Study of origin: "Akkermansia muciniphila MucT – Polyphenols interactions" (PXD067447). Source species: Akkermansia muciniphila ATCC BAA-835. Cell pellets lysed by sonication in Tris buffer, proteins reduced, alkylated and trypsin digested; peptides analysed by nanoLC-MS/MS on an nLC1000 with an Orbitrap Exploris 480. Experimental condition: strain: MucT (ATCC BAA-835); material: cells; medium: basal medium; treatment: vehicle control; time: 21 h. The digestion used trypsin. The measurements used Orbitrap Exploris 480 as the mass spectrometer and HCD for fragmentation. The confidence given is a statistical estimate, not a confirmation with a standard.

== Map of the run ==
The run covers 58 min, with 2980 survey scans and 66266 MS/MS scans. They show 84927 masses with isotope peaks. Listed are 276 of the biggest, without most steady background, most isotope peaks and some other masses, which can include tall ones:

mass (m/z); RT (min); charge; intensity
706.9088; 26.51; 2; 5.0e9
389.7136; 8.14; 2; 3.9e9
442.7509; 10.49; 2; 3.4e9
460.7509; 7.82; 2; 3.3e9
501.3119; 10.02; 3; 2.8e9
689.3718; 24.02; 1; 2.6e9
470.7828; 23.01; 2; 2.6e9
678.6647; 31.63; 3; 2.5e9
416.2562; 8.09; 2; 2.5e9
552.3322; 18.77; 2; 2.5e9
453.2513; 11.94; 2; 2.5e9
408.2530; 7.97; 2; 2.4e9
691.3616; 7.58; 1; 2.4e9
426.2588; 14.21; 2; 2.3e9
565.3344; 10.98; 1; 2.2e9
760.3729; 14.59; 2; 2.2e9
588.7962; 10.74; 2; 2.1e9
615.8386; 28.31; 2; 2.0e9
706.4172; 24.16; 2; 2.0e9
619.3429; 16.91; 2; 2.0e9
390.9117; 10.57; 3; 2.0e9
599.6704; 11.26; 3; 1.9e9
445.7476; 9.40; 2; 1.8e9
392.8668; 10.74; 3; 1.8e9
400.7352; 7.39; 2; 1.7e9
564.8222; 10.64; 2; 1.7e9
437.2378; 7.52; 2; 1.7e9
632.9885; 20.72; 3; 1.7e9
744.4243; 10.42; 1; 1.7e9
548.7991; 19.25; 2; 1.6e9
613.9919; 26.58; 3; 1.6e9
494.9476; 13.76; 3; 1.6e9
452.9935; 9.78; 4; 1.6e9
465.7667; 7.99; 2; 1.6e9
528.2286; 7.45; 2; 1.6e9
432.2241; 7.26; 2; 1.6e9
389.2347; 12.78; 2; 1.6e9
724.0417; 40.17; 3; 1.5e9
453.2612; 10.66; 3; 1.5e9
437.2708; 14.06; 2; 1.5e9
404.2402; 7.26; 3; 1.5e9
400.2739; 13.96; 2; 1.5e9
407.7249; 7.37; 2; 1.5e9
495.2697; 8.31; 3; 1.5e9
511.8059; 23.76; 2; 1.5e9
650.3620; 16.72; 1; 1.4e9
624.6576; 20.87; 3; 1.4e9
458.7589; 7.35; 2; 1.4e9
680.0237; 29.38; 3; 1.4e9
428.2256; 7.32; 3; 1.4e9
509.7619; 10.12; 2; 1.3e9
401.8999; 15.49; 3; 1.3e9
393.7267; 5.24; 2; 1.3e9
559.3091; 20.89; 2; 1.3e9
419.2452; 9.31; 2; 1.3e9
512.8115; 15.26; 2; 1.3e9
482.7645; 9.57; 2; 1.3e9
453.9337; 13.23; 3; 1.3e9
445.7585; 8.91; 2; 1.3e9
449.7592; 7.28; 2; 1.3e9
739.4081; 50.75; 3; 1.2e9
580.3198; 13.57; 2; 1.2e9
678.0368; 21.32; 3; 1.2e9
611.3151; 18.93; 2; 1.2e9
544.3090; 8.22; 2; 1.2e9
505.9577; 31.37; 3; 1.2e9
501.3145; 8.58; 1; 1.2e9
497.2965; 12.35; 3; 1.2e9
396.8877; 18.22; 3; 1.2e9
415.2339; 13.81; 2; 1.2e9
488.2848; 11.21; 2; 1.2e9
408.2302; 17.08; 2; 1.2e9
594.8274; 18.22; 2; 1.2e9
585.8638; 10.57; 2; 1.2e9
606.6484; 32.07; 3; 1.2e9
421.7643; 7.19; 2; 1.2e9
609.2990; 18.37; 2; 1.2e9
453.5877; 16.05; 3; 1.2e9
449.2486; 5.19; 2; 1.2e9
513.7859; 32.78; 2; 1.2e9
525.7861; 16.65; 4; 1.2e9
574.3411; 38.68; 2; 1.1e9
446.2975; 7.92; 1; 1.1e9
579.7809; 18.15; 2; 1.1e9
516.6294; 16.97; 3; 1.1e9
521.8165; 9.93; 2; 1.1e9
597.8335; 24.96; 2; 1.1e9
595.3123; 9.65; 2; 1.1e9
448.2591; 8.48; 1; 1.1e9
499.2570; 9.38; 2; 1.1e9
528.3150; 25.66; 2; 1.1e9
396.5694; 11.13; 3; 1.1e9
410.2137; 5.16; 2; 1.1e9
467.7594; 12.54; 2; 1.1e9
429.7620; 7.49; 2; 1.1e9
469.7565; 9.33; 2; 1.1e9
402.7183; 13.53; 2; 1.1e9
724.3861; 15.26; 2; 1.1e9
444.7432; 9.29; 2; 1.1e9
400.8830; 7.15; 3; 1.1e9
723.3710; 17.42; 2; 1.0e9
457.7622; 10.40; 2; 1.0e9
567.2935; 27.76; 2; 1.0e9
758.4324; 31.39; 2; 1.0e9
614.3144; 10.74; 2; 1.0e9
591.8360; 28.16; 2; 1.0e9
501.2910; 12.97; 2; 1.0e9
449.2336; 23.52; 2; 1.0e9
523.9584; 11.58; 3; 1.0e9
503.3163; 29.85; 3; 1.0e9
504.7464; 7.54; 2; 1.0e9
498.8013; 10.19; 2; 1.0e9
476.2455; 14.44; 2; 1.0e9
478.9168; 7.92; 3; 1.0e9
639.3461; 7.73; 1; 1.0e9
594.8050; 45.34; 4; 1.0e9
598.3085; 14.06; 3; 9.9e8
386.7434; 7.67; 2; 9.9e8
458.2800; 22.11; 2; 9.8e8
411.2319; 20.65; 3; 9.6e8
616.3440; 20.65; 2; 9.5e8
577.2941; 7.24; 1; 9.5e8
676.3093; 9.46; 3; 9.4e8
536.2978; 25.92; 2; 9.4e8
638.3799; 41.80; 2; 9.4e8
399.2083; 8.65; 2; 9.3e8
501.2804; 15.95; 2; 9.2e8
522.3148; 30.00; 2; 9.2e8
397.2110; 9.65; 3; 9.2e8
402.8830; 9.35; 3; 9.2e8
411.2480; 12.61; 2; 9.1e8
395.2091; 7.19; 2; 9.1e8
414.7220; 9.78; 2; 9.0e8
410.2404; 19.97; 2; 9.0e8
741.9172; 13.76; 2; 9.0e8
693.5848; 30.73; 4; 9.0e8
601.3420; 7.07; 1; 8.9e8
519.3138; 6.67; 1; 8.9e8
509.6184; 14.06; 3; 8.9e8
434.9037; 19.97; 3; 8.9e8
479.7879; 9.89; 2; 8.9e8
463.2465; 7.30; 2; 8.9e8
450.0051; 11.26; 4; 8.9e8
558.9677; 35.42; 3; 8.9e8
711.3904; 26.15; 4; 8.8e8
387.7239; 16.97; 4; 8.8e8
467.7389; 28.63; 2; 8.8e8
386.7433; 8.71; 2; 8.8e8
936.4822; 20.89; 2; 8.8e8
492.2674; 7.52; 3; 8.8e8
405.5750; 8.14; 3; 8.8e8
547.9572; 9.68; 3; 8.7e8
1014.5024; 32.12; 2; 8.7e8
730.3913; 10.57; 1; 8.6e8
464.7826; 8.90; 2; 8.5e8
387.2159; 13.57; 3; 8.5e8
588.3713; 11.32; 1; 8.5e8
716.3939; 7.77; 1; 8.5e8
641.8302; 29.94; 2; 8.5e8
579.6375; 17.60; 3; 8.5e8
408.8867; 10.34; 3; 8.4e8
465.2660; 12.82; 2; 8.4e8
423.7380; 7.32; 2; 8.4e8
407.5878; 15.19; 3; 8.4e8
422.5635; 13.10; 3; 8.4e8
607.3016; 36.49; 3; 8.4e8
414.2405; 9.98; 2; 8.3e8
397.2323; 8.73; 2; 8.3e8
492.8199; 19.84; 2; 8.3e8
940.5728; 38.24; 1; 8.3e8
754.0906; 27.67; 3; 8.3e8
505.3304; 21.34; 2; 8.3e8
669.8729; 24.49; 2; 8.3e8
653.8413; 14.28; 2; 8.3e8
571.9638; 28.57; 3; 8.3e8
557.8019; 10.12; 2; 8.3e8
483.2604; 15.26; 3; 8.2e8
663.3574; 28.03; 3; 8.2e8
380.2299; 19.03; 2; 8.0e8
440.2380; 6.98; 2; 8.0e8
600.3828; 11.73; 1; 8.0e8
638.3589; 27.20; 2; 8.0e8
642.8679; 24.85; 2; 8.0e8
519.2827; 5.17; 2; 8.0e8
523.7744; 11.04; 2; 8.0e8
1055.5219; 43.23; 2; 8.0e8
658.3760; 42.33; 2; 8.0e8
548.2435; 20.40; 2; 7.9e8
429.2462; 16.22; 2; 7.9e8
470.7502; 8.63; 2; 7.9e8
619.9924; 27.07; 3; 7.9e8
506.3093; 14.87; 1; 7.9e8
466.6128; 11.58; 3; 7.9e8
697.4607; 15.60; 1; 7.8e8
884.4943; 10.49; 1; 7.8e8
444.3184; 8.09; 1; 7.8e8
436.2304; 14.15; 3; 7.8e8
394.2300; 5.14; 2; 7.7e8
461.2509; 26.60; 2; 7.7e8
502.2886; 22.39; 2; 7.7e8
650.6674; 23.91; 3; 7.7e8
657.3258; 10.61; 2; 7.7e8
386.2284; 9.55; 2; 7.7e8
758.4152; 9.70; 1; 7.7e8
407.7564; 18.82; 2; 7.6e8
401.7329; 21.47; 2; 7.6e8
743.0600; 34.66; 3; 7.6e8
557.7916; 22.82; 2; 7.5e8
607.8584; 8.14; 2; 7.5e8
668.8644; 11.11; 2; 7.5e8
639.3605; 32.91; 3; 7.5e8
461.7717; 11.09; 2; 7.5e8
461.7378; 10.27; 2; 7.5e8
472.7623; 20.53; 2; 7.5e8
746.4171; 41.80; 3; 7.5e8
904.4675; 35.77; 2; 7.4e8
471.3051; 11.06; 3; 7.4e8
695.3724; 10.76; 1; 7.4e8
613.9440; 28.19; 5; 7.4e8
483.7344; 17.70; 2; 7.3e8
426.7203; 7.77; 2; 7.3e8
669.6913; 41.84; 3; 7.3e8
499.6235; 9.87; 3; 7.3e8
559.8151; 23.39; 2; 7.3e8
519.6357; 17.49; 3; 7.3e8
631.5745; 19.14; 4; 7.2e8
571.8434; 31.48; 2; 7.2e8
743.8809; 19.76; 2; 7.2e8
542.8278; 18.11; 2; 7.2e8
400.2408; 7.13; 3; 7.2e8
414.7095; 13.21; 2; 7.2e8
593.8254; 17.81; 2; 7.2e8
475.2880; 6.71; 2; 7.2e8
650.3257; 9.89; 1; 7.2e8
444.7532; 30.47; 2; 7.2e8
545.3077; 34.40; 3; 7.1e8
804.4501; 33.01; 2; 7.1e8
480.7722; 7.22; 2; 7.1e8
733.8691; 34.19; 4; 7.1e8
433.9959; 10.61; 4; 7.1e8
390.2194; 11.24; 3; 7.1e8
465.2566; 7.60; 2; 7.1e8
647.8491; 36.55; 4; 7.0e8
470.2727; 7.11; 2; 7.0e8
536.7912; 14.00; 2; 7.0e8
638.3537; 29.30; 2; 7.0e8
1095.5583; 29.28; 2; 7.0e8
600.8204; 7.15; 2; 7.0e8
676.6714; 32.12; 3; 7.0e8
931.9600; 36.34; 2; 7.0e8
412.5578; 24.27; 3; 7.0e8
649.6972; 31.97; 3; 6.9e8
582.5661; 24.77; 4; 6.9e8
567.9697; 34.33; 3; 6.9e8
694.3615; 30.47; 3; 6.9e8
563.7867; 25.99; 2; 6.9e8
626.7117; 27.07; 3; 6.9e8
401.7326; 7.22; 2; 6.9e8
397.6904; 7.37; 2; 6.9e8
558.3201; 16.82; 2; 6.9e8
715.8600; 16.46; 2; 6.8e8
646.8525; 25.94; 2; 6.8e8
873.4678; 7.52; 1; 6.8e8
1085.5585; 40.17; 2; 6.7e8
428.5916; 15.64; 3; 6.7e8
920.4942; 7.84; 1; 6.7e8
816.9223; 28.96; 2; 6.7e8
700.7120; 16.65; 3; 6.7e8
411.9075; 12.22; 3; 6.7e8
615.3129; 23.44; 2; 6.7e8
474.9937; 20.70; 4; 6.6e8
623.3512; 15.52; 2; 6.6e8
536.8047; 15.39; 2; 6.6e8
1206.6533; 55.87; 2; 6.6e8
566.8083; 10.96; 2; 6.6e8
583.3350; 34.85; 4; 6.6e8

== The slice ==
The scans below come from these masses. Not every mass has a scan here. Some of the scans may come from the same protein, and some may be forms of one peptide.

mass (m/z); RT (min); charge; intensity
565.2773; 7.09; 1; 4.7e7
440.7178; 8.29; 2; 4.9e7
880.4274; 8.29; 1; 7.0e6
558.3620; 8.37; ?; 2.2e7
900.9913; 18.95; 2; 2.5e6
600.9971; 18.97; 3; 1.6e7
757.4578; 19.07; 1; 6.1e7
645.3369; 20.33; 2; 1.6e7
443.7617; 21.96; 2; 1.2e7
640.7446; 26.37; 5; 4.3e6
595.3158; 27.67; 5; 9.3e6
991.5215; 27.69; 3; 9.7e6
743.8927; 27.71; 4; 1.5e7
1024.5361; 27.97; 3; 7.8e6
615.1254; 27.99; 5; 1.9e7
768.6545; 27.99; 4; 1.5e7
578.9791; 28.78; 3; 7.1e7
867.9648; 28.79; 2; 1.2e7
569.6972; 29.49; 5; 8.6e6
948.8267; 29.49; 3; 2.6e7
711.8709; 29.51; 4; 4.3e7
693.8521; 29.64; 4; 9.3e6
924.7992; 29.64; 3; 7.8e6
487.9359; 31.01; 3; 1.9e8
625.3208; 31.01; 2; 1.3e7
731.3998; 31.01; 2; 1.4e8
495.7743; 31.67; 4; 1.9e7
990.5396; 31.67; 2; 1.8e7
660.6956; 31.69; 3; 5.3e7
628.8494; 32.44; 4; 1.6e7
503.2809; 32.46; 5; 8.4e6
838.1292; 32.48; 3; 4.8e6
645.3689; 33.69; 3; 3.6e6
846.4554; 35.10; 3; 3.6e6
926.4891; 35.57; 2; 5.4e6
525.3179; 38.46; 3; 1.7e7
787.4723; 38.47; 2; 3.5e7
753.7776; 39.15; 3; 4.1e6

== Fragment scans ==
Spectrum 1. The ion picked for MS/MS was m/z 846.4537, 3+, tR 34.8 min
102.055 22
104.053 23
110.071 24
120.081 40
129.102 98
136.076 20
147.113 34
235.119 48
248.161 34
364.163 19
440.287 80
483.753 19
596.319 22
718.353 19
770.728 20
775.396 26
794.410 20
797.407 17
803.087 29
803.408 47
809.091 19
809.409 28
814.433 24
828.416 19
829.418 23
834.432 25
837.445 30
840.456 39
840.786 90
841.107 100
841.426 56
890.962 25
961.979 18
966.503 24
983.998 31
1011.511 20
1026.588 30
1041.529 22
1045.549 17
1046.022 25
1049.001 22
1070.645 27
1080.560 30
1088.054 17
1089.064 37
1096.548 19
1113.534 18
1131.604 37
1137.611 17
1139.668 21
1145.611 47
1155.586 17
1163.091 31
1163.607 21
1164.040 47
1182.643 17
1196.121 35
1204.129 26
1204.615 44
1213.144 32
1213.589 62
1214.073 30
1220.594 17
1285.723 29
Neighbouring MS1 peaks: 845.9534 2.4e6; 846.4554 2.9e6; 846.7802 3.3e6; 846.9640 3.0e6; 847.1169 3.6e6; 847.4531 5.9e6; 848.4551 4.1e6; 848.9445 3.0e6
Assigned peaks:
y1+ +K 147.113
y2+ +T 248.161
y10+ 1070.645
b5+ 596.319
b7+ +LQ 837.445
b8+ +E 966.503
b8++ 483.753
b19++ 1045.549
b20++ +S 1089.064
b21++ +L 1145.611
b22++ +T 1196.121
y1-H2O+ 129.102
b20-NH3++ 1080.560
precursor-H2O+++ 840.456
precursor-NH3+++ 840.786
Imm-E 102.055
Imm-M 104.053
Potential peptides:
#1 RPLNDLQEMAEGLPIRNAASLTK - probable, 90%

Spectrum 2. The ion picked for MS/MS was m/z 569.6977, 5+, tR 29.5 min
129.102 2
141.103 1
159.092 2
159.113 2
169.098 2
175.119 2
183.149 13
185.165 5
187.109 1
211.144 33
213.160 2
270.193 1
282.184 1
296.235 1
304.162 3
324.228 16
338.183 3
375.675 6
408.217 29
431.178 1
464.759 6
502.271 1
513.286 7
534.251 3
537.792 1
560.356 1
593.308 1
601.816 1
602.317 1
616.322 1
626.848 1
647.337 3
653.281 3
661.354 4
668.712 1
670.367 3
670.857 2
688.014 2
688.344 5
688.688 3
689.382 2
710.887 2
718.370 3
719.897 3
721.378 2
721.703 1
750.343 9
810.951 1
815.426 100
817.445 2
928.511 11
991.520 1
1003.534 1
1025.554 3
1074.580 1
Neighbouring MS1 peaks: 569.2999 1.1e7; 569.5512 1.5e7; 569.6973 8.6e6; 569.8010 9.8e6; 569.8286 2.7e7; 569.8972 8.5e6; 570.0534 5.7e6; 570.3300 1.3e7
Assigned peaks:
y1+ +R 175.119
y2+ +Y 338.183
y5+ +AED 653.281
y6+ +P 750.343
y6++ 375.675
b2+ +LR 270.193
b7+++ 304.162
b11++ 626.848
b12++ +S 670.367
b13++ +V 719.897
b18++ 991.520
b18+++ 661.354
b13-H2O++ 710.887
b15-H2O++ 810.951
Potential peptides:
#1 LRPHDKYLSAASVISVEDIPAEDYR - probable, 90%
Apparently also in the isolation window: LPIPALTEER [z=2] - b2+ 211.144, b3+ 324.228, y4+ 534.251, y5+ 647.337, y6+ 718.370, y7+ 815.426, y8+ 928.511

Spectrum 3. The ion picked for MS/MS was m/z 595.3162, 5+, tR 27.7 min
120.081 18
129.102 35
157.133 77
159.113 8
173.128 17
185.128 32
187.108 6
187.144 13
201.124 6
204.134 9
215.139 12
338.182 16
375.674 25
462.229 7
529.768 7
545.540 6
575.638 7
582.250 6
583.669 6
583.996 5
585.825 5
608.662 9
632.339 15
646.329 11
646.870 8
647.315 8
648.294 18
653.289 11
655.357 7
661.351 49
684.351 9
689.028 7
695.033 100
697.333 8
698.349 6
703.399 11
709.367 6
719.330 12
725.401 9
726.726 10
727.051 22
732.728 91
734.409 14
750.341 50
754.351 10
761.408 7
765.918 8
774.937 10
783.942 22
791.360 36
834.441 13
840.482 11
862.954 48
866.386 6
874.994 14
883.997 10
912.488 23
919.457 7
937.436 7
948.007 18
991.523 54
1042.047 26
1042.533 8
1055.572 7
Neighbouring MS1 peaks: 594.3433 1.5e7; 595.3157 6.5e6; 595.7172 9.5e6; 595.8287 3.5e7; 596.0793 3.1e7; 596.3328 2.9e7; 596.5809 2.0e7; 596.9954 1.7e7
Relative to scan 2, this peptide measures about 128.09 Da heavier. The peaks in common include that scan's y2+, y5+, y6+ and y6++. Moved by the same mass, divided by the ion's charge: that scan's b12++ to 734.409 (b13++ here), b13++ to 783.942 (b14++ here), b18++ to 1055.572 (b19++ here).
Assigned peaks:
y2+ +YR 338.182
y4+ +ED 582.250
y5+ +A 653.289
y6+ +P 750.341
y6++ 375.674
b13++ 734.409
b14++ +V 783.942
b15++ +I 840.482
b16++ +S 883.997
b19++ +VED 1055.572
b13-H2O++ 725.401
b14-H2O++ 774.937
b16-H2O++ 874.994
precursor+++ 991.523
Potential peptides:
#1 KLRPHDKYLSAASVISVEDIPAEDYR - probable, 90%
Apparently also in the isolation window: SIKGTETEKNLLKAFAGESEAR [z=4] - b2+ 201.124, y4+ 462.229, y6+ 648.294, y7+ 719.330, y9+ 937.436

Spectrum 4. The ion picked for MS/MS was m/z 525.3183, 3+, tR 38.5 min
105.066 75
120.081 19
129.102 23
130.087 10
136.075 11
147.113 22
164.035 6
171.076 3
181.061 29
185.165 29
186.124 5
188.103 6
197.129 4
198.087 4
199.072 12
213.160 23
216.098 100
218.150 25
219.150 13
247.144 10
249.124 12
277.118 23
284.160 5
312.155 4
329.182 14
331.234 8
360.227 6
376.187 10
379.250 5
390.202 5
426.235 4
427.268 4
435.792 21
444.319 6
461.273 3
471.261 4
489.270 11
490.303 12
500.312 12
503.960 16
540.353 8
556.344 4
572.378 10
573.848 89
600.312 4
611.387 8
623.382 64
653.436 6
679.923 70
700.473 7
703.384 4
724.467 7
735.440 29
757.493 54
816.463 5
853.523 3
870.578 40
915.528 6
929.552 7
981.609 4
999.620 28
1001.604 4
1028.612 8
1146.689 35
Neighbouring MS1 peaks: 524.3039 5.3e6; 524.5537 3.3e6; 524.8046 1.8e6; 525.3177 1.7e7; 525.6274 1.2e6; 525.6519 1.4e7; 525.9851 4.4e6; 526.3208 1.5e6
Assigned peaks:
y1+ +K 147.113
y2+ +A 218.150
y3+ +L 331.234
y4+ +L 444.319
y5+ +Q 572.378
y6+ +K 700.473
y7+ +G 757.493
y7++ 379.250
y8+ +L 870.578
y8++ 435.792
y9+ +E 999.620
y9++ 500.312
y10+ +F 1146.689
y10++ 573.848
y11++ +V 623.382
y12++ +L 679.923
b2+ +SQ 216.098
b3+ +L 329.182
y1-H2O+ 129.102
y1-NH3+ 130.087
y9-H2O+ 981.609
y13-NH3++ 735.440
b2-H2O+ 198.087
b2-NH3+ 199.072
b3-NH3+ 312.155
a2+ 188.103
int LV-CO 185.165
int GK 186.124
int LV 213.160
int VF-CO 219.150
int VF 247.144
int FE-CO 249.124
int FE 277.118
int LVF 360.227
int VFE 376.187
int FEL 390.202
int LGKQ 427.268
int LVFE 489.270
Imm-F 120.081
Potential peptides:
#1 SQLVFELGKQLLAK - confident, 99%

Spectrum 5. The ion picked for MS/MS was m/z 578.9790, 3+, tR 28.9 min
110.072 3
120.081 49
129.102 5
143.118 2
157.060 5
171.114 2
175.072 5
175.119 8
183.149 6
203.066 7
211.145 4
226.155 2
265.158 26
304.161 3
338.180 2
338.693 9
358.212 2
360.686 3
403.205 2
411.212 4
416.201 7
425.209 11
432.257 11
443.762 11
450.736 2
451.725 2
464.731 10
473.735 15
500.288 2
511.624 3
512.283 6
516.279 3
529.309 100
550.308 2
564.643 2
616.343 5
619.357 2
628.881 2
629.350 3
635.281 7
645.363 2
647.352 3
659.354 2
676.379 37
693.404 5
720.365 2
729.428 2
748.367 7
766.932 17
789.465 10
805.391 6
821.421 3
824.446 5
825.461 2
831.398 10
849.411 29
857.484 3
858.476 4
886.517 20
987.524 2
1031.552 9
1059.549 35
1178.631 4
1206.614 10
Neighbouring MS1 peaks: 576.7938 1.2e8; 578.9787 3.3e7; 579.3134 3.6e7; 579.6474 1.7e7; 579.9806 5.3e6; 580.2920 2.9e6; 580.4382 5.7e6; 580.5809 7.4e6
Assigned peaks:
y1+ +R 175.119
y2+ +E 304.161
y3+ +K 432.257
y4+ +P 529.309
y4++ 265.158
y5+ +F 676.379
y5++ 338.693
y6+ +L 789.465
y7+ +P 886.517
y7++ 443.762
y10++ +RLT 628.881
y11++ +E 693.404
y12++ +F 766.932
y12+++ 511.624
y13++ +D 824.446
b2+ +SD 203.066
b5+ +FER 635.281
b6+ +L 748.367
b7+ +T 849.411
b7++ 425.209
b8++ +P 473.735
b9+ +L 1059.549
b10+ +F 1206.614
y4-NH3+ 512.283
y5-NH3+ 659.354
b7-H2O+ 831.398
b7-H2O++ 416.201
b8-H2O++ 464.731
a2+ 175.072
a6+ 720.365
a7+ 821.421
a9+ 1031.552
int PL-CO 183.149
int PL 211.145
int PK 226.155
int PLF 358.212
Imm-F 120.081
Potential peptides:
#1 SDFERLTPLFPKER - confident, 99%

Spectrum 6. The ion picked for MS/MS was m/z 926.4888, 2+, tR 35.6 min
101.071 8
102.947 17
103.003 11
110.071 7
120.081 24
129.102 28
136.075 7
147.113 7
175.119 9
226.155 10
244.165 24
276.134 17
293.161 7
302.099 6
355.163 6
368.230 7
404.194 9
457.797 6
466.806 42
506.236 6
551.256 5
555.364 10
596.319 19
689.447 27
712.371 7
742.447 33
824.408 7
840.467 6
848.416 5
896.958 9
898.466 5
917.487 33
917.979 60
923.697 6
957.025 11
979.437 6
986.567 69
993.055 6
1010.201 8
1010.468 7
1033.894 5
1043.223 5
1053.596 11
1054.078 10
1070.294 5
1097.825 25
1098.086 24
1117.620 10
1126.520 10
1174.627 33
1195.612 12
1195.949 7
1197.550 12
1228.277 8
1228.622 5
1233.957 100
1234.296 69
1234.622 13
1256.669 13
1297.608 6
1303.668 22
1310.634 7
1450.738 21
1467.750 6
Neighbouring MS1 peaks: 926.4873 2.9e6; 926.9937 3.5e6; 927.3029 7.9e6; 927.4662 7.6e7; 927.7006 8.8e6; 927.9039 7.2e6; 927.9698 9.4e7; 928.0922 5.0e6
Assigned peaks:
y1+ +R 175.119
y5+ 555.364
y11+ 1256.669
b5+ 596.319
b11+ 1297.608
b13+ +GL 1467.750
y3-NH3+ 368.230
precursor-H2O++ 917.487
precursor-NH3++ 917.979
Imm-Q 101.071
Potential peptides:
#1 RPLNDLQEMAEGLPIR - probable, 90%
Apparently also in the isolation window: AGFQFEGMPFPEQLKK [z=2] - y1+ 147.113, b3+ 276.134, b4+ 404.194, y6+ 742.447, y8+ 986.567, y10+ 1174.627, y11+ 1303.668, y12+ 1450.738

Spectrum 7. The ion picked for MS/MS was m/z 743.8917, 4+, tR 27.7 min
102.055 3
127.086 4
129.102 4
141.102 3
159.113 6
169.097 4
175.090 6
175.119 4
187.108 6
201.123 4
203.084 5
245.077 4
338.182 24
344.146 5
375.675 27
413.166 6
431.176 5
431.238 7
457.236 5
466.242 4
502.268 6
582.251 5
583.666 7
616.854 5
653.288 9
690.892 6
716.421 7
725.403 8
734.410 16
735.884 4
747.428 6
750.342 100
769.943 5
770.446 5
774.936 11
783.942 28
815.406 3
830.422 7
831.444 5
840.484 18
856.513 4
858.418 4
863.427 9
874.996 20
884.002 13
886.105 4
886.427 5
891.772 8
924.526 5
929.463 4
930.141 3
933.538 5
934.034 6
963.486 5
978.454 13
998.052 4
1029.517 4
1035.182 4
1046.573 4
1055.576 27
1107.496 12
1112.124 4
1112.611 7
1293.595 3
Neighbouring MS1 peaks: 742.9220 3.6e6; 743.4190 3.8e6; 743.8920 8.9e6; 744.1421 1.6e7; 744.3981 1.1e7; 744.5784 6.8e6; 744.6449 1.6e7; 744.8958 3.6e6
Same neutral mass as scan 3, in a different charge state and at about the same time. The peaks in common include that scan's b15++, b16++, b19++, y2+, y4+, y5+, y6+ and y6++.
Assigned peaks:
y1+ +R 175.119
y2+ +Y 338.182
y4+ +ED 582.251
y5+ +A 653.288
y6+ +P 750.342
y6++ 375.675
y7+ +I 863.427
y8+ +D 978.454
y9+ +E 1107.496
y11+ +SV 1293.595
b6+ 747.428
b12++ 690.892
b13++ +S 734.410
b14++ +V 783.942
b15++ +I 840.484
b16++ +S 884.002
b17++ +V 933.538
b18++ +E 998.052
b19++ +D 1055.576
b13-H2O++ 725.403
b14-H2O++ 774.936
b16-H2O++ 874.996
b17-H2O++ 924.526
b19-H2O++ 1046.573
int PA-CO 141.102
int SV-CO 159.113
int PA 169.097
int SV 187.108
int LS 201.123
int ED 245.077
int VED 344.146
int PAED 413.166
int SVED 431.176
Imm-E 102.055
b17++ isotope 934.034
Potential peptides:
#1 KLRPHDKYLSAASVISVEDIPAEDYR - confident, 99%

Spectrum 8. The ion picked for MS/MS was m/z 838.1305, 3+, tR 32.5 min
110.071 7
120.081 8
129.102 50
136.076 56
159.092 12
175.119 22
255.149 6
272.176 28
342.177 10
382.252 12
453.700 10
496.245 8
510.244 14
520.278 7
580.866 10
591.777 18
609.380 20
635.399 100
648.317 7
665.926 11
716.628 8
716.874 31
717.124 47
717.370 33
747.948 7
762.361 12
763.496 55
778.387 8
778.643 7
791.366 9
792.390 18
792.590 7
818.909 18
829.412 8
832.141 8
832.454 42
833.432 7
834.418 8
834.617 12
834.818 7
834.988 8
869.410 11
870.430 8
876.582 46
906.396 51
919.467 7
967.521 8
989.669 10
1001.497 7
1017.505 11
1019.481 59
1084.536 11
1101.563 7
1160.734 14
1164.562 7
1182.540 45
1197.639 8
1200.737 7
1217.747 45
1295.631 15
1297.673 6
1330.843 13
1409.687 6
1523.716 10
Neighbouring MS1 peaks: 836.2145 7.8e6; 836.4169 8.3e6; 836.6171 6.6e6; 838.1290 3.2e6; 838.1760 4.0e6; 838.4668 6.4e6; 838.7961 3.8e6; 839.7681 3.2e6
Assigned peaks:
y1+ +R 175.119
y5+ 635.399
y6+ +K 763.496
y6++ 382.252
y7+ +I 876.582
y8+ +L 989.669
y10+ +GN 1160.734
y10++ 580.866
y11+ +G 1217.747
y11++ 609.380
y12+ +L 1330.843
y12++ 665.926
b7+ 791.366
b8+ +D 906.396
b8++ 453.700
b9+ +I 1019.481
b9++ 510.244
b10+ +Y 1182.540
b10++ 591.777
b11+ +L 1295.631
b11++ 648.317
b13+ +GG 1409.687
b14+ +N 1523.716
b14++ 762.361
b15++ +L 818.909
y11-NH3+ 1200.737
precursor-NH3+++ 832.454
int LGGN 342.177
Imm-H 110.071
Imm-F 120.081
Imm-Y 136.076
Potential peptides:
#1 SFRTSPDDIYLGGNLIKPLHLR - confident, 99%

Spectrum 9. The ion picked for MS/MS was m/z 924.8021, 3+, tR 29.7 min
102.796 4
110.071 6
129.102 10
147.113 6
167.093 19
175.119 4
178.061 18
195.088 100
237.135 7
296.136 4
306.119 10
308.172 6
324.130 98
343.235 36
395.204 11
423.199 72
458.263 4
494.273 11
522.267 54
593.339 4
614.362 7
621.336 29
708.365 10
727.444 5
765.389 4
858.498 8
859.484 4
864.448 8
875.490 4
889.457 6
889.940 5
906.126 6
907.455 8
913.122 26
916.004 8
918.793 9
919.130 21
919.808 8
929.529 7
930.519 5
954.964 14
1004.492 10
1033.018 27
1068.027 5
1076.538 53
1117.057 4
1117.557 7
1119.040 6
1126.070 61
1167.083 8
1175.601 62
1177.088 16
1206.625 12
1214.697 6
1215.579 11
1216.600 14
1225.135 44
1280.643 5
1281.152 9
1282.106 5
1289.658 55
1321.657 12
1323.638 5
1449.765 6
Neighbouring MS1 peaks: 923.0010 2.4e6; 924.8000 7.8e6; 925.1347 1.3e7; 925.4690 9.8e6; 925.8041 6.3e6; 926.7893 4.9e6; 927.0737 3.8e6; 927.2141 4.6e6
Assigned peaks:
y1+ +K 147.113
y3+ +PV 343.235
y4+ +D 458.263
y5+ +R 614.362
y6+ +L 727.444
y7+ +M 858.498
y8+ +A 929.529
y10+ +NY 1206.625
y11+ +D 1321.657
y12+ +K 1449.765
y15++ +EQA 889.457
y16++ +M 954.964
y17++ +V 1004.492
y18++ +G 1033.018
y19++ +S 1076.538
y20++ +V 1126.070
y21++ +V 1175.601
y22++ +V 1225.135
y23++ +E 1289.658
b2+ +GH 195.088
b3+ +E 324.130
b4+ +V 423.199
b5+ +V 522.267
b6+ +V 621.336
b7+ +S 708.365
b8+ +G 765.389
b9+ +V 864.448
b13+ 1323.638
b22++ 1215.579
y1-H2O+ 129.102
y19-NH3++ 1068.027
y20-H2O++ 1117.057
y20-NH3++ 1117.557
y21-NH3++ 1167.083
y22-NH3++ 1216.600
y23-H2O++ 1280.643
y23-NH3++ 1281.152
b3-H2O+ 306.119
a2+ 167.093
a3+ 296.136
a4+ 395.204
a5+ 494.273
a6+ 593.339
precursor-H2O+++ 918.793
precursor-NH3+++ 919.130
Imm-H 110.071
Potential peptides:
#1 GHEVVVSGVMEQAKDNYAMLRDPVK - confident, 99%

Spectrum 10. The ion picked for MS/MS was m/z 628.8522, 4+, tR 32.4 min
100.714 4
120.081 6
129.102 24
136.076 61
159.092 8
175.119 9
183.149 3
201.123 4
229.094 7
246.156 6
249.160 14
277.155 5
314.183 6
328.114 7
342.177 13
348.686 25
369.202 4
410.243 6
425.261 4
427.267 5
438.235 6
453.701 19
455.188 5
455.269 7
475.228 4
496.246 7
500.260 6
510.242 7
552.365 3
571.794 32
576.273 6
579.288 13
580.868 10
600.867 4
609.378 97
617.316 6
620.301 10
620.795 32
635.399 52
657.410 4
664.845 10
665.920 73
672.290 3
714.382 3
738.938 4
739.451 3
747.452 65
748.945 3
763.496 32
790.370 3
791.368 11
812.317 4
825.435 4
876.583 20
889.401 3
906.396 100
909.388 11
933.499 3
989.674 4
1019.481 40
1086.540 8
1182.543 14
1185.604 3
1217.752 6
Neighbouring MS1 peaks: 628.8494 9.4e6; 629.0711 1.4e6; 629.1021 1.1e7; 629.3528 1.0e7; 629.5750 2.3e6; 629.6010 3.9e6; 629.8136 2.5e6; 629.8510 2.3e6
Same neutral mass as scan 8, in a different charge state and at about the same time. The peaks in common include that scan's y1+, y5+, y6+, y7+, y10++, y11+, y11++ and y12++.
Assigned peaks:
y1+ +R 175.119
y3+ +HL 425.261
y5+ +PL 635.399
y6+ +K 763.496
y7+ +I 876.583
y10++ +GNL 580.868
y11+ +G 1217.752
y11++ 609.378
y12++ +L 665.920
y13++ +Y 747.452
b5+ 579.288
b7+ +PD 791.368
b8+ +D 906.396
b8++ 453.701
b9+ +I 1019.481
b9++ 510.242
b10+ +Y 1182.543
y11-NH3++ 600.867
y12-NH3++ 657.410
y13-NH3++ 738.938
b4-NH3+ 475.228
int GGN 229.094
int IY-CO 249.160
int IY 277.155
int PDD 328.114
int LGGN 342.177
Imm-F 120.081
Imm-Y 136.076
Potential peptides:
#1 SFRTSPDDIYLGGNLIKPLHLR - probable, 90%

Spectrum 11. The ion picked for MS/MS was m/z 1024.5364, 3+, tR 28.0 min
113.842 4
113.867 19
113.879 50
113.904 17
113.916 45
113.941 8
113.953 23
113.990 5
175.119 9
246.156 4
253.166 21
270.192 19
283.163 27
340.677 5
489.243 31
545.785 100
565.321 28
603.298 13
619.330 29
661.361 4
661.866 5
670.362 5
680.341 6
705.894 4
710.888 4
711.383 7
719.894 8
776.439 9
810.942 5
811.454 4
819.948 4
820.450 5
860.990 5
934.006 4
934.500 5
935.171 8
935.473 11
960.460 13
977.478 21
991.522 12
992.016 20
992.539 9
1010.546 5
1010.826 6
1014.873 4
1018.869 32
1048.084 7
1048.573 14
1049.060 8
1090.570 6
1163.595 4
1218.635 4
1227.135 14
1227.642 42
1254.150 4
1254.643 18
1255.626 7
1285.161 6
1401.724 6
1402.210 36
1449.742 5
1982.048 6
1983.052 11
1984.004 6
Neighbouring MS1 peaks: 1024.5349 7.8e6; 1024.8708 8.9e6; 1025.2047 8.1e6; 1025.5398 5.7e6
Relative to scan 2, this peptide measures about 227.14 Da heavier. The peaks in common include that scan's b2+, b12++, b13++, b18++ and y1+. Moved by the same mass, divided by the ion's charge: that scan's y2+ to 565.321 (y4+ here), y6+ to 977.478 (y8+ here), y6++ to 489.243 (y8++ here).
Assigned peaks:
y1+ +R 175.119
y2+ +A 246.156
y4+ +YR 565.321
y4++ 283.163
y5+ +D 680.341
y5++ 340.677
y8+ +PAE 977.478
y8++ 489.243
y9+ +I 1090.570
y9++ 545.785
y10++ +D 603.298
y22++ 1227.135
b2+ +LR 270.192
b5+ +PHD 619.330
b12++ 670.362
b13++ +V 719.894
b14++ +I 776.439
b15++ +S 819.948
b17++ +VE 934.006
b18+ +D 1982.048
b18++ 991.522
b23++ 1254.150
y8-NH3+ 960.460
y22-NH3++ 1218.635
b2-NH3+ 253.166
b12-H2O++ 661.361
b13-H2O++ 710.888
b13-NH3++ 711.383
b15-H2O++ 810.942
precursor-NH3+++ 1018.869
b12-H2O++ isotope 661.866
b15++ isotope 820.450
b17++ isotope 934.500
b18++ isotope 992.016
b18+ isotope 1983.052
Potential peptides:
#1 LRPHDKYLSAASVISVEDIPAEDYRAR - confident, 99%

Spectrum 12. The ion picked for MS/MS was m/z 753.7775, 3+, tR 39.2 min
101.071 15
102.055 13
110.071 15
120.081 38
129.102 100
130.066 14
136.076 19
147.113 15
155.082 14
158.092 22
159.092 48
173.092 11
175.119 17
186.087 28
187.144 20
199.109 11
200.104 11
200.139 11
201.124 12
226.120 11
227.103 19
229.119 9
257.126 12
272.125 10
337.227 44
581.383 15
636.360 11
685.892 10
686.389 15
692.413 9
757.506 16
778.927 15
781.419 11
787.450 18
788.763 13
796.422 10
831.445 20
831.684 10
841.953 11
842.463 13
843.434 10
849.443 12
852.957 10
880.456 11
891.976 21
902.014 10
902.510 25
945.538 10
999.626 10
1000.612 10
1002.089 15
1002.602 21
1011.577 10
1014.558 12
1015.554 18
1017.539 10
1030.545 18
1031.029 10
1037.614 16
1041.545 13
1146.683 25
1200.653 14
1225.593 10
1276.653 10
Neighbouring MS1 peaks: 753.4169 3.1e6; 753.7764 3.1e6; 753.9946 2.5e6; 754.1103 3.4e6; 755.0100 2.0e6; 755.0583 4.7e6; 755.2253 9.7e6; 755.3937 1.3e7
Against scan 4, the neutral mass is about 685.38 Da heavier. The peaks in common include that scan's y1+, y7+, y9+ and y10+. Moved by the same mass: scan 4's b3+ to 1014.558 (b10+ here).
Assigned peaks:
y1+ +K 147.113
y7+ 757.506
y9+ +EL 999.626
y10+ +F 1146.683
y18++ 1002.089
y19++ +A 1037.614
b2+ +NA 186.087
b3+ +A 257.126
b7+ 686.389
b10+ +SQL 1014.558
y1-H2O+ 129.102
y2-H2O+ 200.139
y2-NH3+ 201.124
a2+ 158.092
Imm-Q 101.071
Imm-E 102.055
Imm-F 120.081
Potential peptides:
#1 NAASLTKSQLVFELGKQLLAK - probable, 90%

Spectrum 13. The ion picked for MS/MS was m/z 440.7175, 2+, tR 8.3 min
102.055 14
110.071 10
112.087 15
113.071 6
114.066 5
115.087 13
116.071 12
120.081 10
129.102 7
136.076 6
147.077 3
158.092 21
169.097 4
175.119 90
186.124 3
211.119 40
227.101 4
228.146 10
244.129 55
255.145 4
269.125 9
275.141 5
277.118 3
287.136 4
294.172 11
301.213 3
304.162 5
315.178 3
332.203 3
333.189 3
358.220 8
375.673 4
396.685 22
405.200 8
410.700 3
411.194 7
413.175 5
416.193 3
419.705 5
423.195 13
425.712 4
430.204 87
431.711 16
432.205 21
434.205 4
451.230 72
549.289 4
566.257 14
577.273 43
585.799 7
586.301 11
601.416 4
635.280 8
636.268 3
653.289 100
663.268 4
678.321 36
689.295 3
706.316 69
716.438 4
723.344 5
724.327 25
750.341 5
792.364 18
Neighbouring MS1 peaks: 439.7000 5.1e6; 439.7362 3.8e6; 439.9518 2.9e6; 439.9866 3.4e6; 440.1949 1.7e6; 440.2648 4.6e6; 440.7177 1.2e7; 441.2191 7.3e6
Assigned peaks:
y1+ +R 175.119
y2+ +E 304.162
y3+ +F 451.230
y4+ +D 566.257
y5+ +S 653.289
y6++ +R 405.200
b2+ +AR 228.146
b3+ +S 315.178
b4+ +D 430.204
b5+ +F 577.273
b6+ +E 706.316
y1-NH3+ 158.092
y2-NH3+ 287.136
y3-NH3+ 434.205
y5-H2O+ 635.280
y5-NH3+ 636.268
y6-NH3+ 792.364
y6-NH3++ 396.685
b2-NH3+ 211.119
b4-NH3+ 413.175
b6-NH3+ 689.295
a6+ 678.321
precursor-H2O++ 431.711
precursor-NH3++ 432.205
int FE 277.118
Imm-E 102.055
Imm-R-NH3 112.087
Imm-F 120.081
Potential peptides:
#1 ARSDFER - confident, 99%

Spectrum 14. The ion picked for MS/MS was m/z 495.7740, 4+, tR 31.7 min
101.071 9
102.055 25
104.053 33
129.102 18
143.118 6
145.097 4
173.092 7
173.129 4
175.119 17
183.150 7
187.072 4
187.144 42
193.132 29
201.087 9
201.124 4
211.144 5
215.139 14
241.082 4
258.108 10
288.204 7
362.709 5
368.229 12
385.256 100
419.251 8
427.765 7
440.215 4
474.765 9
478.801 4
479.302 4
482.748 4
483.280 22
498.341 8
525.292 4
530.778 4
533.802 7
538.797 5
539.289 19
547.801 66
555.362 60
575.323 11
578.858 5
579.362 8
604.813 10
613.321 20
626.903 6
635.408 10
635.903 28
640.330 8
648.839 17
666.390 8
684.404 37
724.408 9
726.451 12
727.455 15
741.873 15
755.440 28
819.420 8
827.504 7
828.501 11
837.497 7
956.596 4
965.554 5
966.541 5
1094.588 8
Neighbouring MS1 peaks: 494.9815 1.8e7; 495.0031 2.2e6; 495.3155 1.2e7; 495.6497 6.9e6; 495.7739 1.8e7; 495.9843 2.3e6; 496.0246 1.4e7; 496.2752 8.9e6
Relative to scan 6, this peptide measures about 128.10 Da heavier. The peaks in common include scan 6's y1+ and y5+. Shifted by that mass: scan 6's b5+ to 724.408 (b6+ here).
Assigned peaks:
y1+ +R 175.119
y2+ +I 288.204
y3+ +P 385.256
y3++ 193.132
y4+ +L 498.341
y5+ +G 555.362
y6+ +E 684.404
y7+ +A 755.440
b6+ 724.408
b6++ 362.709
b7+ +L 837.497
b7++ 419.251
b8+ +Q 965.554
b8++ 483.280
b9+ +E 1094.588
b9++ 547.801
b10++ +M 613.321
b11++ +A 648.839
b13++ +EG 741.873
y3-NH3+ 368.229
y6-H2O+ 666.390
b8-NH3++ 474.765
b9-H2O++ 538.797
b9-NH3++ 539.289
b10-NH3++ 604.813
b11-NH3++ 640.330
int AE-CO 173.092
int PL-CO 183.150
int EG 187.072
int AE 201.087
int PL 211.144
int QE 258.108
int PLND 440.215
Imm-Q 101.071
Imm-E 102.055
Imm-M 104.053
Potential peptides:
#1 KRPLNDLQEMAEGLPIR - confident, 99%

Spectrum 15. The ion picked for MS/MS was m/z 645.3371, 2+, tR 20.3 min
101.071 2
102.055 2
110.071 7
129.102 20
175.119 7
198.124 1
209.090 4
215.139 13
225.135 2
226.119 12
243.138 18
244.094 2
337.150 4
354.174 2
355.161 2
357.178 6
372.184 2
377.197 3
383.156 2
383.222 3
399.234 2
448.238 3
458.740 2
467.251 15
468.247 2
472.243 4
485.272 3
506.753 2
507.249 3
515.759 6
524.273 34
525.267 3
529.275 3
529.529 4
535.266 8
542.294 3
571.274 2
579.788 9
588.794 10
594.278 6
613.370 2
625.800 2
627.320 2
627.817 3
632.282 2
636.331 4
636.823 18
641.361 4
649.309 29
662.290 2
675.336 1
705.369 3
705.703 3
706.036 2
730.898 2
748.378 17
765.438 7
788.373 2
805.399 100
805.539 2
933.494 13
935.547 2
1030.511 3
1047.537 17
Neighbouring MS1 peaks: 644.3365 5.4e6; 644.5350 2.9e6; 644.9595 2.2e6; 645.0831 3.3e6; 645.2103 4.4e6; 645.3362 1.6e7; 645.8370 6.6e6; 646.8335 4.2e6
Assigned peaks:
y1+ +R 175.119
y3+ +AM 377.197
y4+ +A 448.238
y5+ +S 535.266
y6+ +N 649.309
y7+ +V 748.378
y8+ +G 805.399
y9+ +K 933.494
y9++ 467.251
y10+ +N 1047.537
y10++ 524.273
y11++ +E 588.794
b3+ +LEN 357.178
b4+ +K 485.272
b5+ +G 542.294
b6+ +V 641.361
y6-NH3+ 632.282
y8-NH3+ 788.373
y9-NH3++ 458.740
y10-NH3+ 1030.511
y10-NH3++ 515.759
y11-H2O++ 579.788
b4-NH3+ 468.247
b5-NH3+ 525.267
a2+ 215.139
a6+ 613.370
precursor-H2O++ 636.331
precursor-NH3++ 636.823
int EN 244.094
int NKGV 399.234
Imm-E 102.055
Potential peptides:
#1 LENKGVNSAAMR - confident, 99%

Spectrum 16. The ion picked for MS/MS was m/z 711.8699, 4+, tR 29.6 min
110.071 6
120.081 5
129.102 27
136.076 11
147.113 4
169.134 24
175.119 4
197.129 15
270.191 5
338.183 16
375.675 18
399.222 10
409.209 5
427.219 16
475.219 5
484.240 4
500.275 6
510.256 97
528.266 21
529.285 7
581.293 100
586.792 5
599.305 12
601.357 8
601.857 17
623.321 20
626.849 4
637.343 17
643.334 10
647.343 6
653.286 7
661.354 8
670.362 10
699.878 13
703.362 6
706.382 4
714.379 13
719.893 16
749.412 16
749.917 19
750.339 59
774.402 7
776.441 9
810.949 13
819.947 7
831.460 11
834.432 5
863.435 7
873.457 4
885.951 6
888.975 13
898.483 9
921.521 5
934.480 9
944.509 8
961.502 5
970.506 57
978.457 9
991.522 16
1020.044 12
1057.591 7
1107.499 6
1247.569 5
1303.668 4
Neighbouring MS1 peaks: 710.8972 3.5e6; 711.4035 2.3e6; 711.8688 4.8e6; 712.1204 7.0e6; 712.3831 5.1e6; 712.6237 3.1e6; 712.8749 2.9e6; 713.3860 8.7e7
The same neutral mass as scan 2, at another charge and at about the same time. The peaks in common include scan 2's b13++, b18++, b18+++, y1+, y2+, y5+, y6+ and y6++.
Assigned peaks:
y1+ +R 175.119
y2+ +Y 338.183
y5+ +AED 653.286
y6+ +P 750.339
y6++ 375.675
y7+ +I 863.435
y8+ +D 978.457
y9+ +E 1107.499
b2+ +LR 270.191
b11++ 626.849
b12++ +S 670.362
b13++ +V 719.893
b14++ +I 776.441
b15++ +S 819.947
b18++ +VED 991.522
b18+++ 661.354
b15-H2O++ 810.949
Imm-H 110.071
Imm-Y 136.076
Potential peptides:
#1 LRPHDKYLSAASVISVEDIPAEDYR - confident, 99%

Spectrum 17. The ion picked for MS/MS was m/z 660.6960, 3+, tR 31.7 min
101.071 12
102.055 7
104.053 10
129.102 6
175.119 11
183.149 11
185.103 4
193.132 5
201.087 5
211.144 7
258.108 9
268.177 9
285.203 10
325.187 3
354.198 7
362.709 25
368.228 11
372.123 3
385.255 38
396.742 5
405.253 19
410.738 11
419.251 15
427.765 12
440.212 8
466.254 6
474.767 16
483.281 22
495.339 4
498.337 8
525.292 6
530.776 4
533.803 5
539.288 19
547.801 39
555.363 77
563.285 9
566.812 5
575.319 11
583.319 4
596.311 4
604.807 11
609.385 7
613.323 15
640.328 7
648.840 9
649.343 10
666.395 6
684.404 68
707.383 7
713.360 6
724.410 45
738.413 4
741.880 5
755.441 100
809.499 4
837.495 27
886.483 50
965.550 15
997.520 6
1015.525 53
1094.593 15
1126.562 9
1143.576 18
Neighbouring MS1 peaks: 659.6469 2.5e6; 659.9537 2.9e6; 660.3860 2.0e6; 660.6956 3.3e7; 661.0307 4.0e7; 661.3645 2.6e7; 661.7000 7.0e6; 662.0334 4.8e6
The same neutral mass as scan 14, at another charge and at about the same time. The peaks in common include scan 14's b11++, y1+, y3+, y3++, y4+, y5+, y6+ and y7+.
Assigned peaks:
y1+ +R 175.119
y3+ +PI 385.255
y3++ 193.132
y4+ +L 498.337
y5+ +G 555.363
y6+ +E 684.404
y7+ +A 755.441
y8+ +M 886.483
y9+ +E 1015.525
y10+ +Q 1143.576
b2+ +KR 285.203
b4+ +PL 495.339
b5+ +N 609.385
b6+ +D 724.410
b6++ 362.709
b7+ +L 837.495
b7++ 419.251
b8+ +Q 965.550
b8++ 483.281
b9+ +E 1094.593
b9++ 547.801
b10++ +M 613.323
b11++ +A 648.840
b12++ +E 713.360
y3-NH3+ 368.228
y6-H2O+ 666.395
y7-NH3+ 738.413
y9-H2O+ 997.520
y10-NH3+ 1126.562
y10-H2O++ 563.285
b2-NH3+ 268.177
b6-NH3+ 707.383
b6-NH3++ 354.198
b7-NH3++ 410.738
b8-NH3++ 474.767
b9-NH3++ 539.288
b10-NH3++ 604.807
b11-NH3++ 640.328
a7+ 809.499
int PL-CO 183.149
int AE 201.087
int PL 211.144
int QE 258.108
int PLN 325.187
int PLND 440.212
Imm-Q 101.071
Imm-E 102.055
Imm-M 104.053
b11++ isotope 649.343
Potential peptides:
#1 KRPLNDLQEMAEGLPIR - confident, 99%

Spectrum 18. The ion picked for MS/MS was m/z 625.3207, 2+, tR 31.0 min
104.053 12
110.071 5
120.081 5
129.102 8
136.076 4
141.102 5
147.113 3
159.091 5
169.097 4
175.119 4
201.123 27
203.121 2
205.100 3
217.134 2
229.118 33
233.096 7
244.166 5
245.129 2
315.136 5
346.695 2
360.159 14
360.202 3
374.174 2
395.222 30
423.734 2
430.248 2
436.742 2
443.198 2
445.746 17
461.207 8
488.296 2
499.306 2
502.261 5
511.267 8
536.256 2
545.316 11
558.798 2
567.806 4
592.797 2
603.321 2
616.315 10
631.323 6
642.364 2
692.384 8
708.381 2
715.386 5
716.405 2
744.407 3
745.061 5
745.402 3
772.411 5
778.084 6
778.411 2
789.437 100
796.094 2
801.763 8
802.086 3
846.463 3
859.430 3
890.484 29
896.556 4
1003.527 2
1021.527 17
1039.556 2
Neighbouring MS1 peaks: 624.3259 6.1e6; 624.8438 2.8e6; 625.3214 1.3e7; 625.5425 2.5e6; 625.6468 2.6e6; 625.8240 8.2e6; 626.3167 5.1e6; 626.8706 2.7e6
Assigned peaks:
y1+ +R 175.119
y3+ +GQ 360.202
y4+ +K 488.296
y5+ +G 545.316
y6+ +F 692.384
y6++ 346.695
y7+ +P 789.437
y7++ 395.222
y8+ +T 890.484
y8++ 445.746
y9+ +M 1021.527
y9++ 511.267
y10++ +L 567.806
b2+ +DL 229.118
b3+ +M 360.159
b4+ +T 461.207
y7-NH3+ 772.411
y8-H2O++ 436.742
y9-H2O++ 502.261
y10-H2O++ 558.798
b4-H2O+ 443.198
a2+ 201.123
precursor-H2O++ 616.315
int MT-CO 205.100
int PF-CO 217.134
int MT 233.096
int PF 245.129
int PFGK 430.248
Imm-M 104.053
Imm-F 120.081
Potential peptides:
#1 DLMTPFGKGQR - confident, 99%

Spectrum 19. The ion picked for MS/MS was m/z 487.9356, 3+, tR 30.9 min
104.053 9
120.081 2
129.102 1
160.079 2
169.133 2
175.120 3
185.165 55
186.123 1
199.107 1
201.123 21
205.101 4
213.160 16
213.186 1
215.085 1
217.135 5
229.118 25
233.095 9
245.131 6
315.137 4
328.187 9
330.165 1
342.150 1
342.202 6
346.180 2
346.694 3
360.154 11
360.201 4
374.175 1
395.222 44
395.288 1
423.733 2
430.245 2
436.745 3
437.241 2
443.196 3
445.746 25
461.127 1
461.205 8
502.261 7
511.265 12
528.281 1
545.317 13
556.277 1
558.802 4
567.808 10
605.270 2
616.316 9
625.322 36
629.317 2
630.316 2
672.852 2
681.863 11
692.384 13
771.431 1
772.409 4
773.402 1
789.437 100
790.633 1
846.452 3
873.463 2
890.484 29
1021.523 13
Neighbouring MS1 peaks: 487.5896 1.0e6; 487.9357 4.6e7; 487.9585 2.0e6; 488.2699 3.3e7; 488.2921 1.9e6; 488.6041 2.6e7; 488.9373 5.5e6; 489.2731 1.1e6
Against scan 18, this peptide measures about 212.16 Da heavier. The two peak together, so the shorter may have broken off the longer in the ion source. Shared peaks include that scan's y6++, y7+, y7++, y8+, y8++, y9+, y9++ and y10++.
Assigned peaks:
y1+ +R 175.120
y3+ +GQ 360.201
y5+ +GK 545.317
y6+ +F 692.384
y6++ 346.694
y7+ +P 789.437
y7++ 395.222
y8+ +T 890.484
y8++ 445.746
y9+ +M 1021.523
y9++ 511.265
y10++ +L 567.808
y11++ +D 625.322
y12++ +L 681.863
b2+ +VL 213.160
b3+ +D 328.187
y7-NH3+ 772.409
y8-NH3+ 873.463
y8-H2O++ 436.745
y9-H2O++ 502.261
y10-H2O++ 558.802
y11-H2O++ 616.316
y12-H2O++ 672.852
a2+ 185.165
int GK 186.123
int TP 199.107
int LD-CO 201.123
int MT-CO 205.101
int MT-H2O 215.085
int LM-CO 217.135
int LD 229.118
int MT 233.095
int LM 245.131
int LDL 342.202
int LMT 346.180
int PFGK 430.245
int DLMT 461.205
Imm-M 104.053
Imm-F 120.081
Potential peptides:
#1 VLDLMTPFGKGQR - confident, 99%

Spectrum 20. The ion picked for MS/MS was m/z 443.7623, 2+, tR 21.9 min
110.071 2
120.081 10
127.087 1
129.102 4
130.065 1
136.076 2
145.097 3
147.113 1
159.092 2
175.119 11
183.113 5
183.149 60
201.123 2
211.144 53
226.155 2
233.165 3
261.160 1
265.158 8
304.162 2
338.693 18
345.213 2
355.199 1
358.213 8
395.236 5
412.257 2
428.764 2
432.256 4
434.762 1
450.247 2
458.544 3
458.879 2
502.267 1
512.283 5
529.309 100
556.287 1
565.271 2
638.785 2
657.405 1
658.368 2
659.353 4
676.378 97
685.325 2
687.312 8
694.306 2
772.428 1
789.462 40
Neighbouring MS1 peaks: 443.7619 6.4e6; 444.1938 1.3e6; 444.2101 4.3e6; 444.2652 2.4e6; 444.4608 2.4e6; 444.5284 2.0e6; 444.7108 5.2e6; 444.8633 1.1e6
Relative to scan 5, this peptide measures about 848.41 Da lighter. Recurring here: scan 5's y1+, y2+, y3+, y4+, y4++, y5+, y5++ and y6+. Moved by the same mass: that scan's b9+ to 211.144 (b2+ here), b10+ to 358.213 (b3+ here).
Assigned peaks:
y1+ +R 175.119
y2+ +E 304.162
y3+ +K 432.256
y4+ +P 529.309
y4++ 265.158
y5+ +F 676.378
y5++ 338.693
y6+ +L 789.462
y6++ 395.236
b2+ +PL 211.144
b3+ +F 358.213
y4-NH3+ 512.283
y5-H2O+ 658.368
y5-NH3+ 659.353
y6-NH3+ 772.428
a2+ 183.149
int PK 226.155
int LF-CO 233.165
int LF 261.160
int PKE 355.199
int FPKE 502.267
Imm-F 120.081
Potential peptides:
#1 PLFPKER - confident, 99%

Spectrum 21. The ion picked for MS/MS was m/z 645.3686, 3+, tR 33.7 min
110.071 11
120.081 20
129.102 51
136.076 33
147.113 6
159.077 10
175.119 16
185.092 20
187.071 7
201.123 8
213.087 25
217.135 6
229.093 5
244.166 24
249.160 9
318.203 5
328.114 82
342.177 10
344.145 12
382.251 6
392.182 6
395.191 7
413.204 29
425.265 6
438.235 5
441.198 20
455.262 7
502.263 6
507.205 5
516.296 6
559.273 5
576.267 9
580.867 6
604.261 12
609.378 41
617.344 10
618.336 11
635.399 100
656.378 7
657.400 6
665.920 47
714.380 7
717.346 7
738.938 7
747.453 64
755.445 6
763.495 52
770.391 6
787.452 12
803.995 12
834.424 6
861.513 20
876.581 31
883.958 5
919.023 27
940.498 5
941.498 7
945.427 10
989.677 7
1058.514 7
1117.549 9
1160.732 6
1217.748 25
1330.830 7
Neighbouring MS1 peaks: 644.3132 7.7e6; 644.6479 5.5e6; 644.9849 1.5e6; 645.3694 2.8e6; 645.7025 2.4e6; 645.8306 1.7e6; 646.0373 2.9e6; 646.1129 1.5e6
Against scan 8, the neutral mass is about 578.29 Da lighter. The peaks in common include scan 8's y6++, y7+, y10+, y10++, y11+, y11++, y12+ and y12++. Moved by the same mass: scan 8's b7+ to 213.087 (b2+ here), b8+ to 328.114 (b3+ here), b9+ to 441.198 (b4+ here), b10+ to 604.261 (b5+ here), b11+ to 717.346 (b6+ here).
Assigned peaks:
y1+ +R 175.119
y3+ +HL 425.265
y5+ +PL 635.399
y5++ 318.203
y6+ +K 763.495
y6++ 382.251
y7+ +I 876.581
y10+ +GNL 1160.732
y10++ 580.867
y11+ +G 1217.748
y11++ 609.378
y12+ +L 1330.830
y12++ 665.920
y13++ +Y 747.453
y14++ +I 803.995
y15++ +D 861.513
y16++ +D 919.023
b2+ +PD 213.087
b3+ +D 328.114
b4+ +I 441.198
b5+ +Y 604.261
b6+ +L 717.346
b9+ +GGN 945.427
b10+ +L 1058.514
y13-NH3++ 738.938
a2+ 185.092
a4+ 413.204
a5+ 576.267
int GGN 229.093
int LGGN 342.177
int DDI 344.145
int DIY 392.182
int DDIY 507.205
Imm-H 110.071
Imm-Y 136.076
Potential peptides:
#1 PDDIYLGGNLIKPLHLR - confident, 99%

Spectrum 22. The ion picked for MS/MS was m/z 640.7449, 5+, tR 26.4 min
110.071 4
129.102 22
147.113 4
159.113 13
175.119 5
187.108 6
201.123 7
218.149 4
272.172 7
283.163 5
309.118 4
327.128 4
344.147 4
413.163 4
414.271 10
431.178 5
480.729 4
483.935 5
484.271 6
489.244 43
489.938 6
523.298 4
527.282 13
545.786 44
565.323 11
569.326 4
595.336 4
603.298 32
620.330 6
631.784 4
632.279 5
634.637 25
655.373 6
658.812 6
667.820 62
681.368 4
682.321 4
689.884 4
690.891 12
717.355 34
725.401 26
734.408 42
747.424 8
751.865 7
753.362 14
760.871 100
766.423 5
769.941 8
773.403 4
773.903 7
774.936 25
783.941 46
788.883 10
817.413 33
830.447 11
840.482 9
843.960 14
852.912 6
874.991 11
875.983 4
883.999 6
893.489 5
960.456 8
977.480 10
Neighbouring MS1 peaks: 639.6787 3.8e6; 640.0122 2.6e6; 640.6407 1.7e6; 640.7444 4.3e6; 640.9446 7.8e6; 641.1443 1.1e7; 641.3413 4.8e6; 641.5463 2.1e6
Compared with scan 11, the neutral mass is about 128.10 Da heavier. The peaks in common include that scan's y1+, y4+, y4++, y8+, y8++, y9++ and y10++. Moved by the same mass, divided by the ion's charge: that scan's b5+ to 747.424 (b6+ here), b12++ to 734.408 (b13++ here), b13++ to 783.941 (b14++ here), b14++ to 840.482 (b15++ here), b15++ to 883.999 (b16++ here).
Assigned peaks:
y1+ +R 175.119
y4+ +YRA 565.323
y4++ 283.163
y8+ 977.480
y8++ 489.244
y9++ +I 545.786
y10++ +D 603.298
y11++ +E 667.820
y12++ +V 717.355
y13++ +S 760.871
y14++ +I 817.413
b6+ 747.424
b11++ 655.373
b12++ +A 690.891
b13++ +S 734.408
b13+++ 489.938
b14++ +V 783.941
b15++ +I 840.482
b16++ +S 883.999
y8-NH3+ 960.456
y8-NH3++ 480.729
y11-H2O++ 658.812
y13-H2O++ 751.865
b13-H2O++ 725.401
b14-H2O++ 774.936
b16-H2O++ 874.991
int SV-CO 159.113
int SV 187.108
int LS 201.123
int VED 344.147
int PAED 413.163
int SVED 431.178
Imm-H 110.071
Potential peptides:
#1 KLRPHDKYLSAASVISVEDIPAEDYRAR - probable, 90%

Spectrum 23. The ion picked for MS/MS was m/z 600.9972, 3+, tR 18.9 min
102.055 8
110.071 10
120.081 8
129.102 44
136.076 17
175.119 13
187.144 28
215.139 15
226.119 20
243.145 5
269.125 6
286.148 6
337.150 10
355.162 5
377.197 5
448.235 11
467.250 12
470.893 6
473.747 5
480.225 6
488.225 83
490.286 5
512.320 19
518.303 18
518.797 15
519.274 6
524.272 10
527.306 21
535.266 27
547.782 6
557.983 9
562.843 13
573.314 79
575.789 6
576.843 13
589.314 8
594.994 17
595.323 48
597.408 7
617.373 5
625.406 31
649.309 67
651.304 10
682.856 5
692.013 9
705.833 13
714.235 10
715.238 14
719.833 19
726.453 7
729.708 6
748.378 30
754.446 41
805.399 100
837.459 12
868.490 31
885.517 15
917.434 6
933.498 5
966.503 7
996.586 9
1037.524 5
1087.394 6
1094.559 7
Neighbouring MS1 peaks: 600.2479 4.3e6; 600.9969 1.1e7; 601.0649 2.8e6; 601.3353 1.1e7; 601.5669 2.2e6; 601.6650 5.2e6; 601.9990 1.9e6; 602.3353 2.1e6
Against scan 15, the neutral mass is about 511.31 Da heavier. Shared peaks include that scan's y4+, y5+, y6+, y7+, y8+, y9+, y9++ and y10++. Shifted by that mass: that scan's b3+ to 868.490 (b7+ here), b4+ to 996.586 (b8+ here).
Assigned peaks:
y1+ +R 175.119
y3+ +AM 377.197
y4+ +A 448.235
y5+ +S 535.266
y6+ +N 649.309
y7+ +V 748.378
y8+ +G 805.399
y9+ +K 933.498
y9++ 467.250
y10++ +N 524.272
y15+++ 557.983
b2+ +ER 286.148
b4+ +LL 512.320
b5+ +L 625.406
b6+ +E 754.446
b7+ +N 868.490
b8+ +K 996.586
b9++ +G 527.306
b10++ +V 576.843
b2-NH3+ 269.125
b8-NH3++ 490.286
b9-H2O++ 518.303
b9-NH3++ 518.797
a1+ 102.055
a5+ 597.408
a6+ 726.453
precursor-H2O+++ 594.994
precursor-NH3+++ 595.323
int NK 243.145
Potential peptides:
#1 ERLLLENKGVNSAAMR - confident, 99%

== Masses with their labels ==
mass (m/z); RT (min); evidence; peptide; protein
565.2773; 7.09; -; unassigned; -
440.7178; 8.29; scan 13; ARSDFER; rho
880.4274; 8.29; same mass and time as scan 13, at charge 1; ARSDFER; rho
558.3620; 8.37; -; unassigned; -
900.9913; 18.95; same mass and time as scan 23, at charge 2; ERLLLENKGVNSAAMR; rho
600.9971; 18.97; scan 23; ERLLLENKGVNSAAMR; rho
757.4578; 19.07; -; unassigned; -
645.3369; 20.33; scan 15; LENKGVNSAAMR; rho
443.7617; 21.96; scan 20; PLFPKER; rho
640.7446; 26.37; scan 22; KLRPHDKYLSAASVISVEDIPAEDYRAR; rho
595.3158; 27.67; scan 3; KLRPHDKYLSAASVISVEDIPAEDYR; rho
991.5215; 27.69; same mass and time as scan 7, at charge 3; KLRPHDKYLSAASVISVEDIPAEDYR; rho
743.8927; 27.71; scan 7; KLRPHDKYLSAASVISVEDIPAEDYR; rho
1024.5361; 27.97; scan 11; LRPHDKYLSAASVISVEDIPAEDYRAR; rho
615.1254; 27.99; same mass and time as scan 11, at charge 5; LRPHDKYLSAASVISVEDIPAEDYRAR; rho
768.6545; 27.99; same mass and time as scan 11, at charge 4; LRPHDKYLSAASVISVEDIPAEDYRAR; rho
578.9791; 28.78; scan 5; SDFERLTPLFPKER; rho
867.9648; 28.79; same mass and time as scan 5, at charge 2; SDFERLTPLFPKER; rho
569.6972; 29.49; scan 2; LRPHDKYLSAASVISVEDIPAEDYR; rho
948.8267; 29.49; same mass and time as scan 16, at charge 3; LRPHDKYLSAASVISVEDIPAEDYR; rho
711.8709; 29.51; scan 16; LRPHDKYLSAASVISVEDIPAEDYR; rho
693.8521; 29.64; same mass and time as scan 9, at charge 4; GHEVVVSGVMEQAKDNYAMLRDPVK; rho
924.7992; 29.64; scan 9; GHEVVVSGVMEQAKDNYAMLRDPVK; rho
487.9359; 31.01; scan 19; VLDLMTPFGKGQR; rho
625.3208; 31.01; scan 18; DLMTPFGKGQR; rho
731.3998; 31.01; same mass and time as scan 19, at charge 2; VLDLMTPFGKGQR; rho
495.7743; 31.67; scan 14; KRPLNDLQEMAEGLPIR; rho
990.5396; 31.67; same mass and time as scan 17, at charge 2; KRPLNDLQEMAEGLPIR; rho
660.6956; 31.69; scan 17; KRPLNDLQEMAEGLPIR; rho
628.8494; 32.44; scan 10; SFRTSPDDIYLGGNLIKPLHLR; rho
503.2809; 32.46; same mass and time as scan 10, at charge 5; SFRTSPDDIYLGGNLIKPLHLR; rho
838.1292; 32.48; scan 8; SFRTSPDDIYLGGNLIKPLHLR; rho
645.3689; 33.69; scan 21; PDDIYLGGNLIKPLHLR; rho
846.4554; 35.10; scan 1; RPLNDLQEMAEGLPIRNAASLTK; rho
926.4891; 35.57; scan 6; RPLNDLQEMAEGLPIR; rho
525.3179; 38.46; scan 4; SQLVFELGKQLLAK; rho
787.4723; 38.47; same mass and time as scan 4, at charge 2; SQLVFELGKQLLAK; rho
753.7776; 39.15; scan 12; NAASLTKSQLVFELGKQLLAK; rho

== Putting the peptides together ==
- Scans 1, 2, 3, 4, 5, 6, 7, 8, 9, 10, 11, 12, 13, 14, 15, 16, 17, 18, 19, 20, 21, 22 and 23: 19 peptides of Transcription termination factor Rho (rho, B2UR37). These scans cover residues 67-151 and 162-230 of its 474 residues.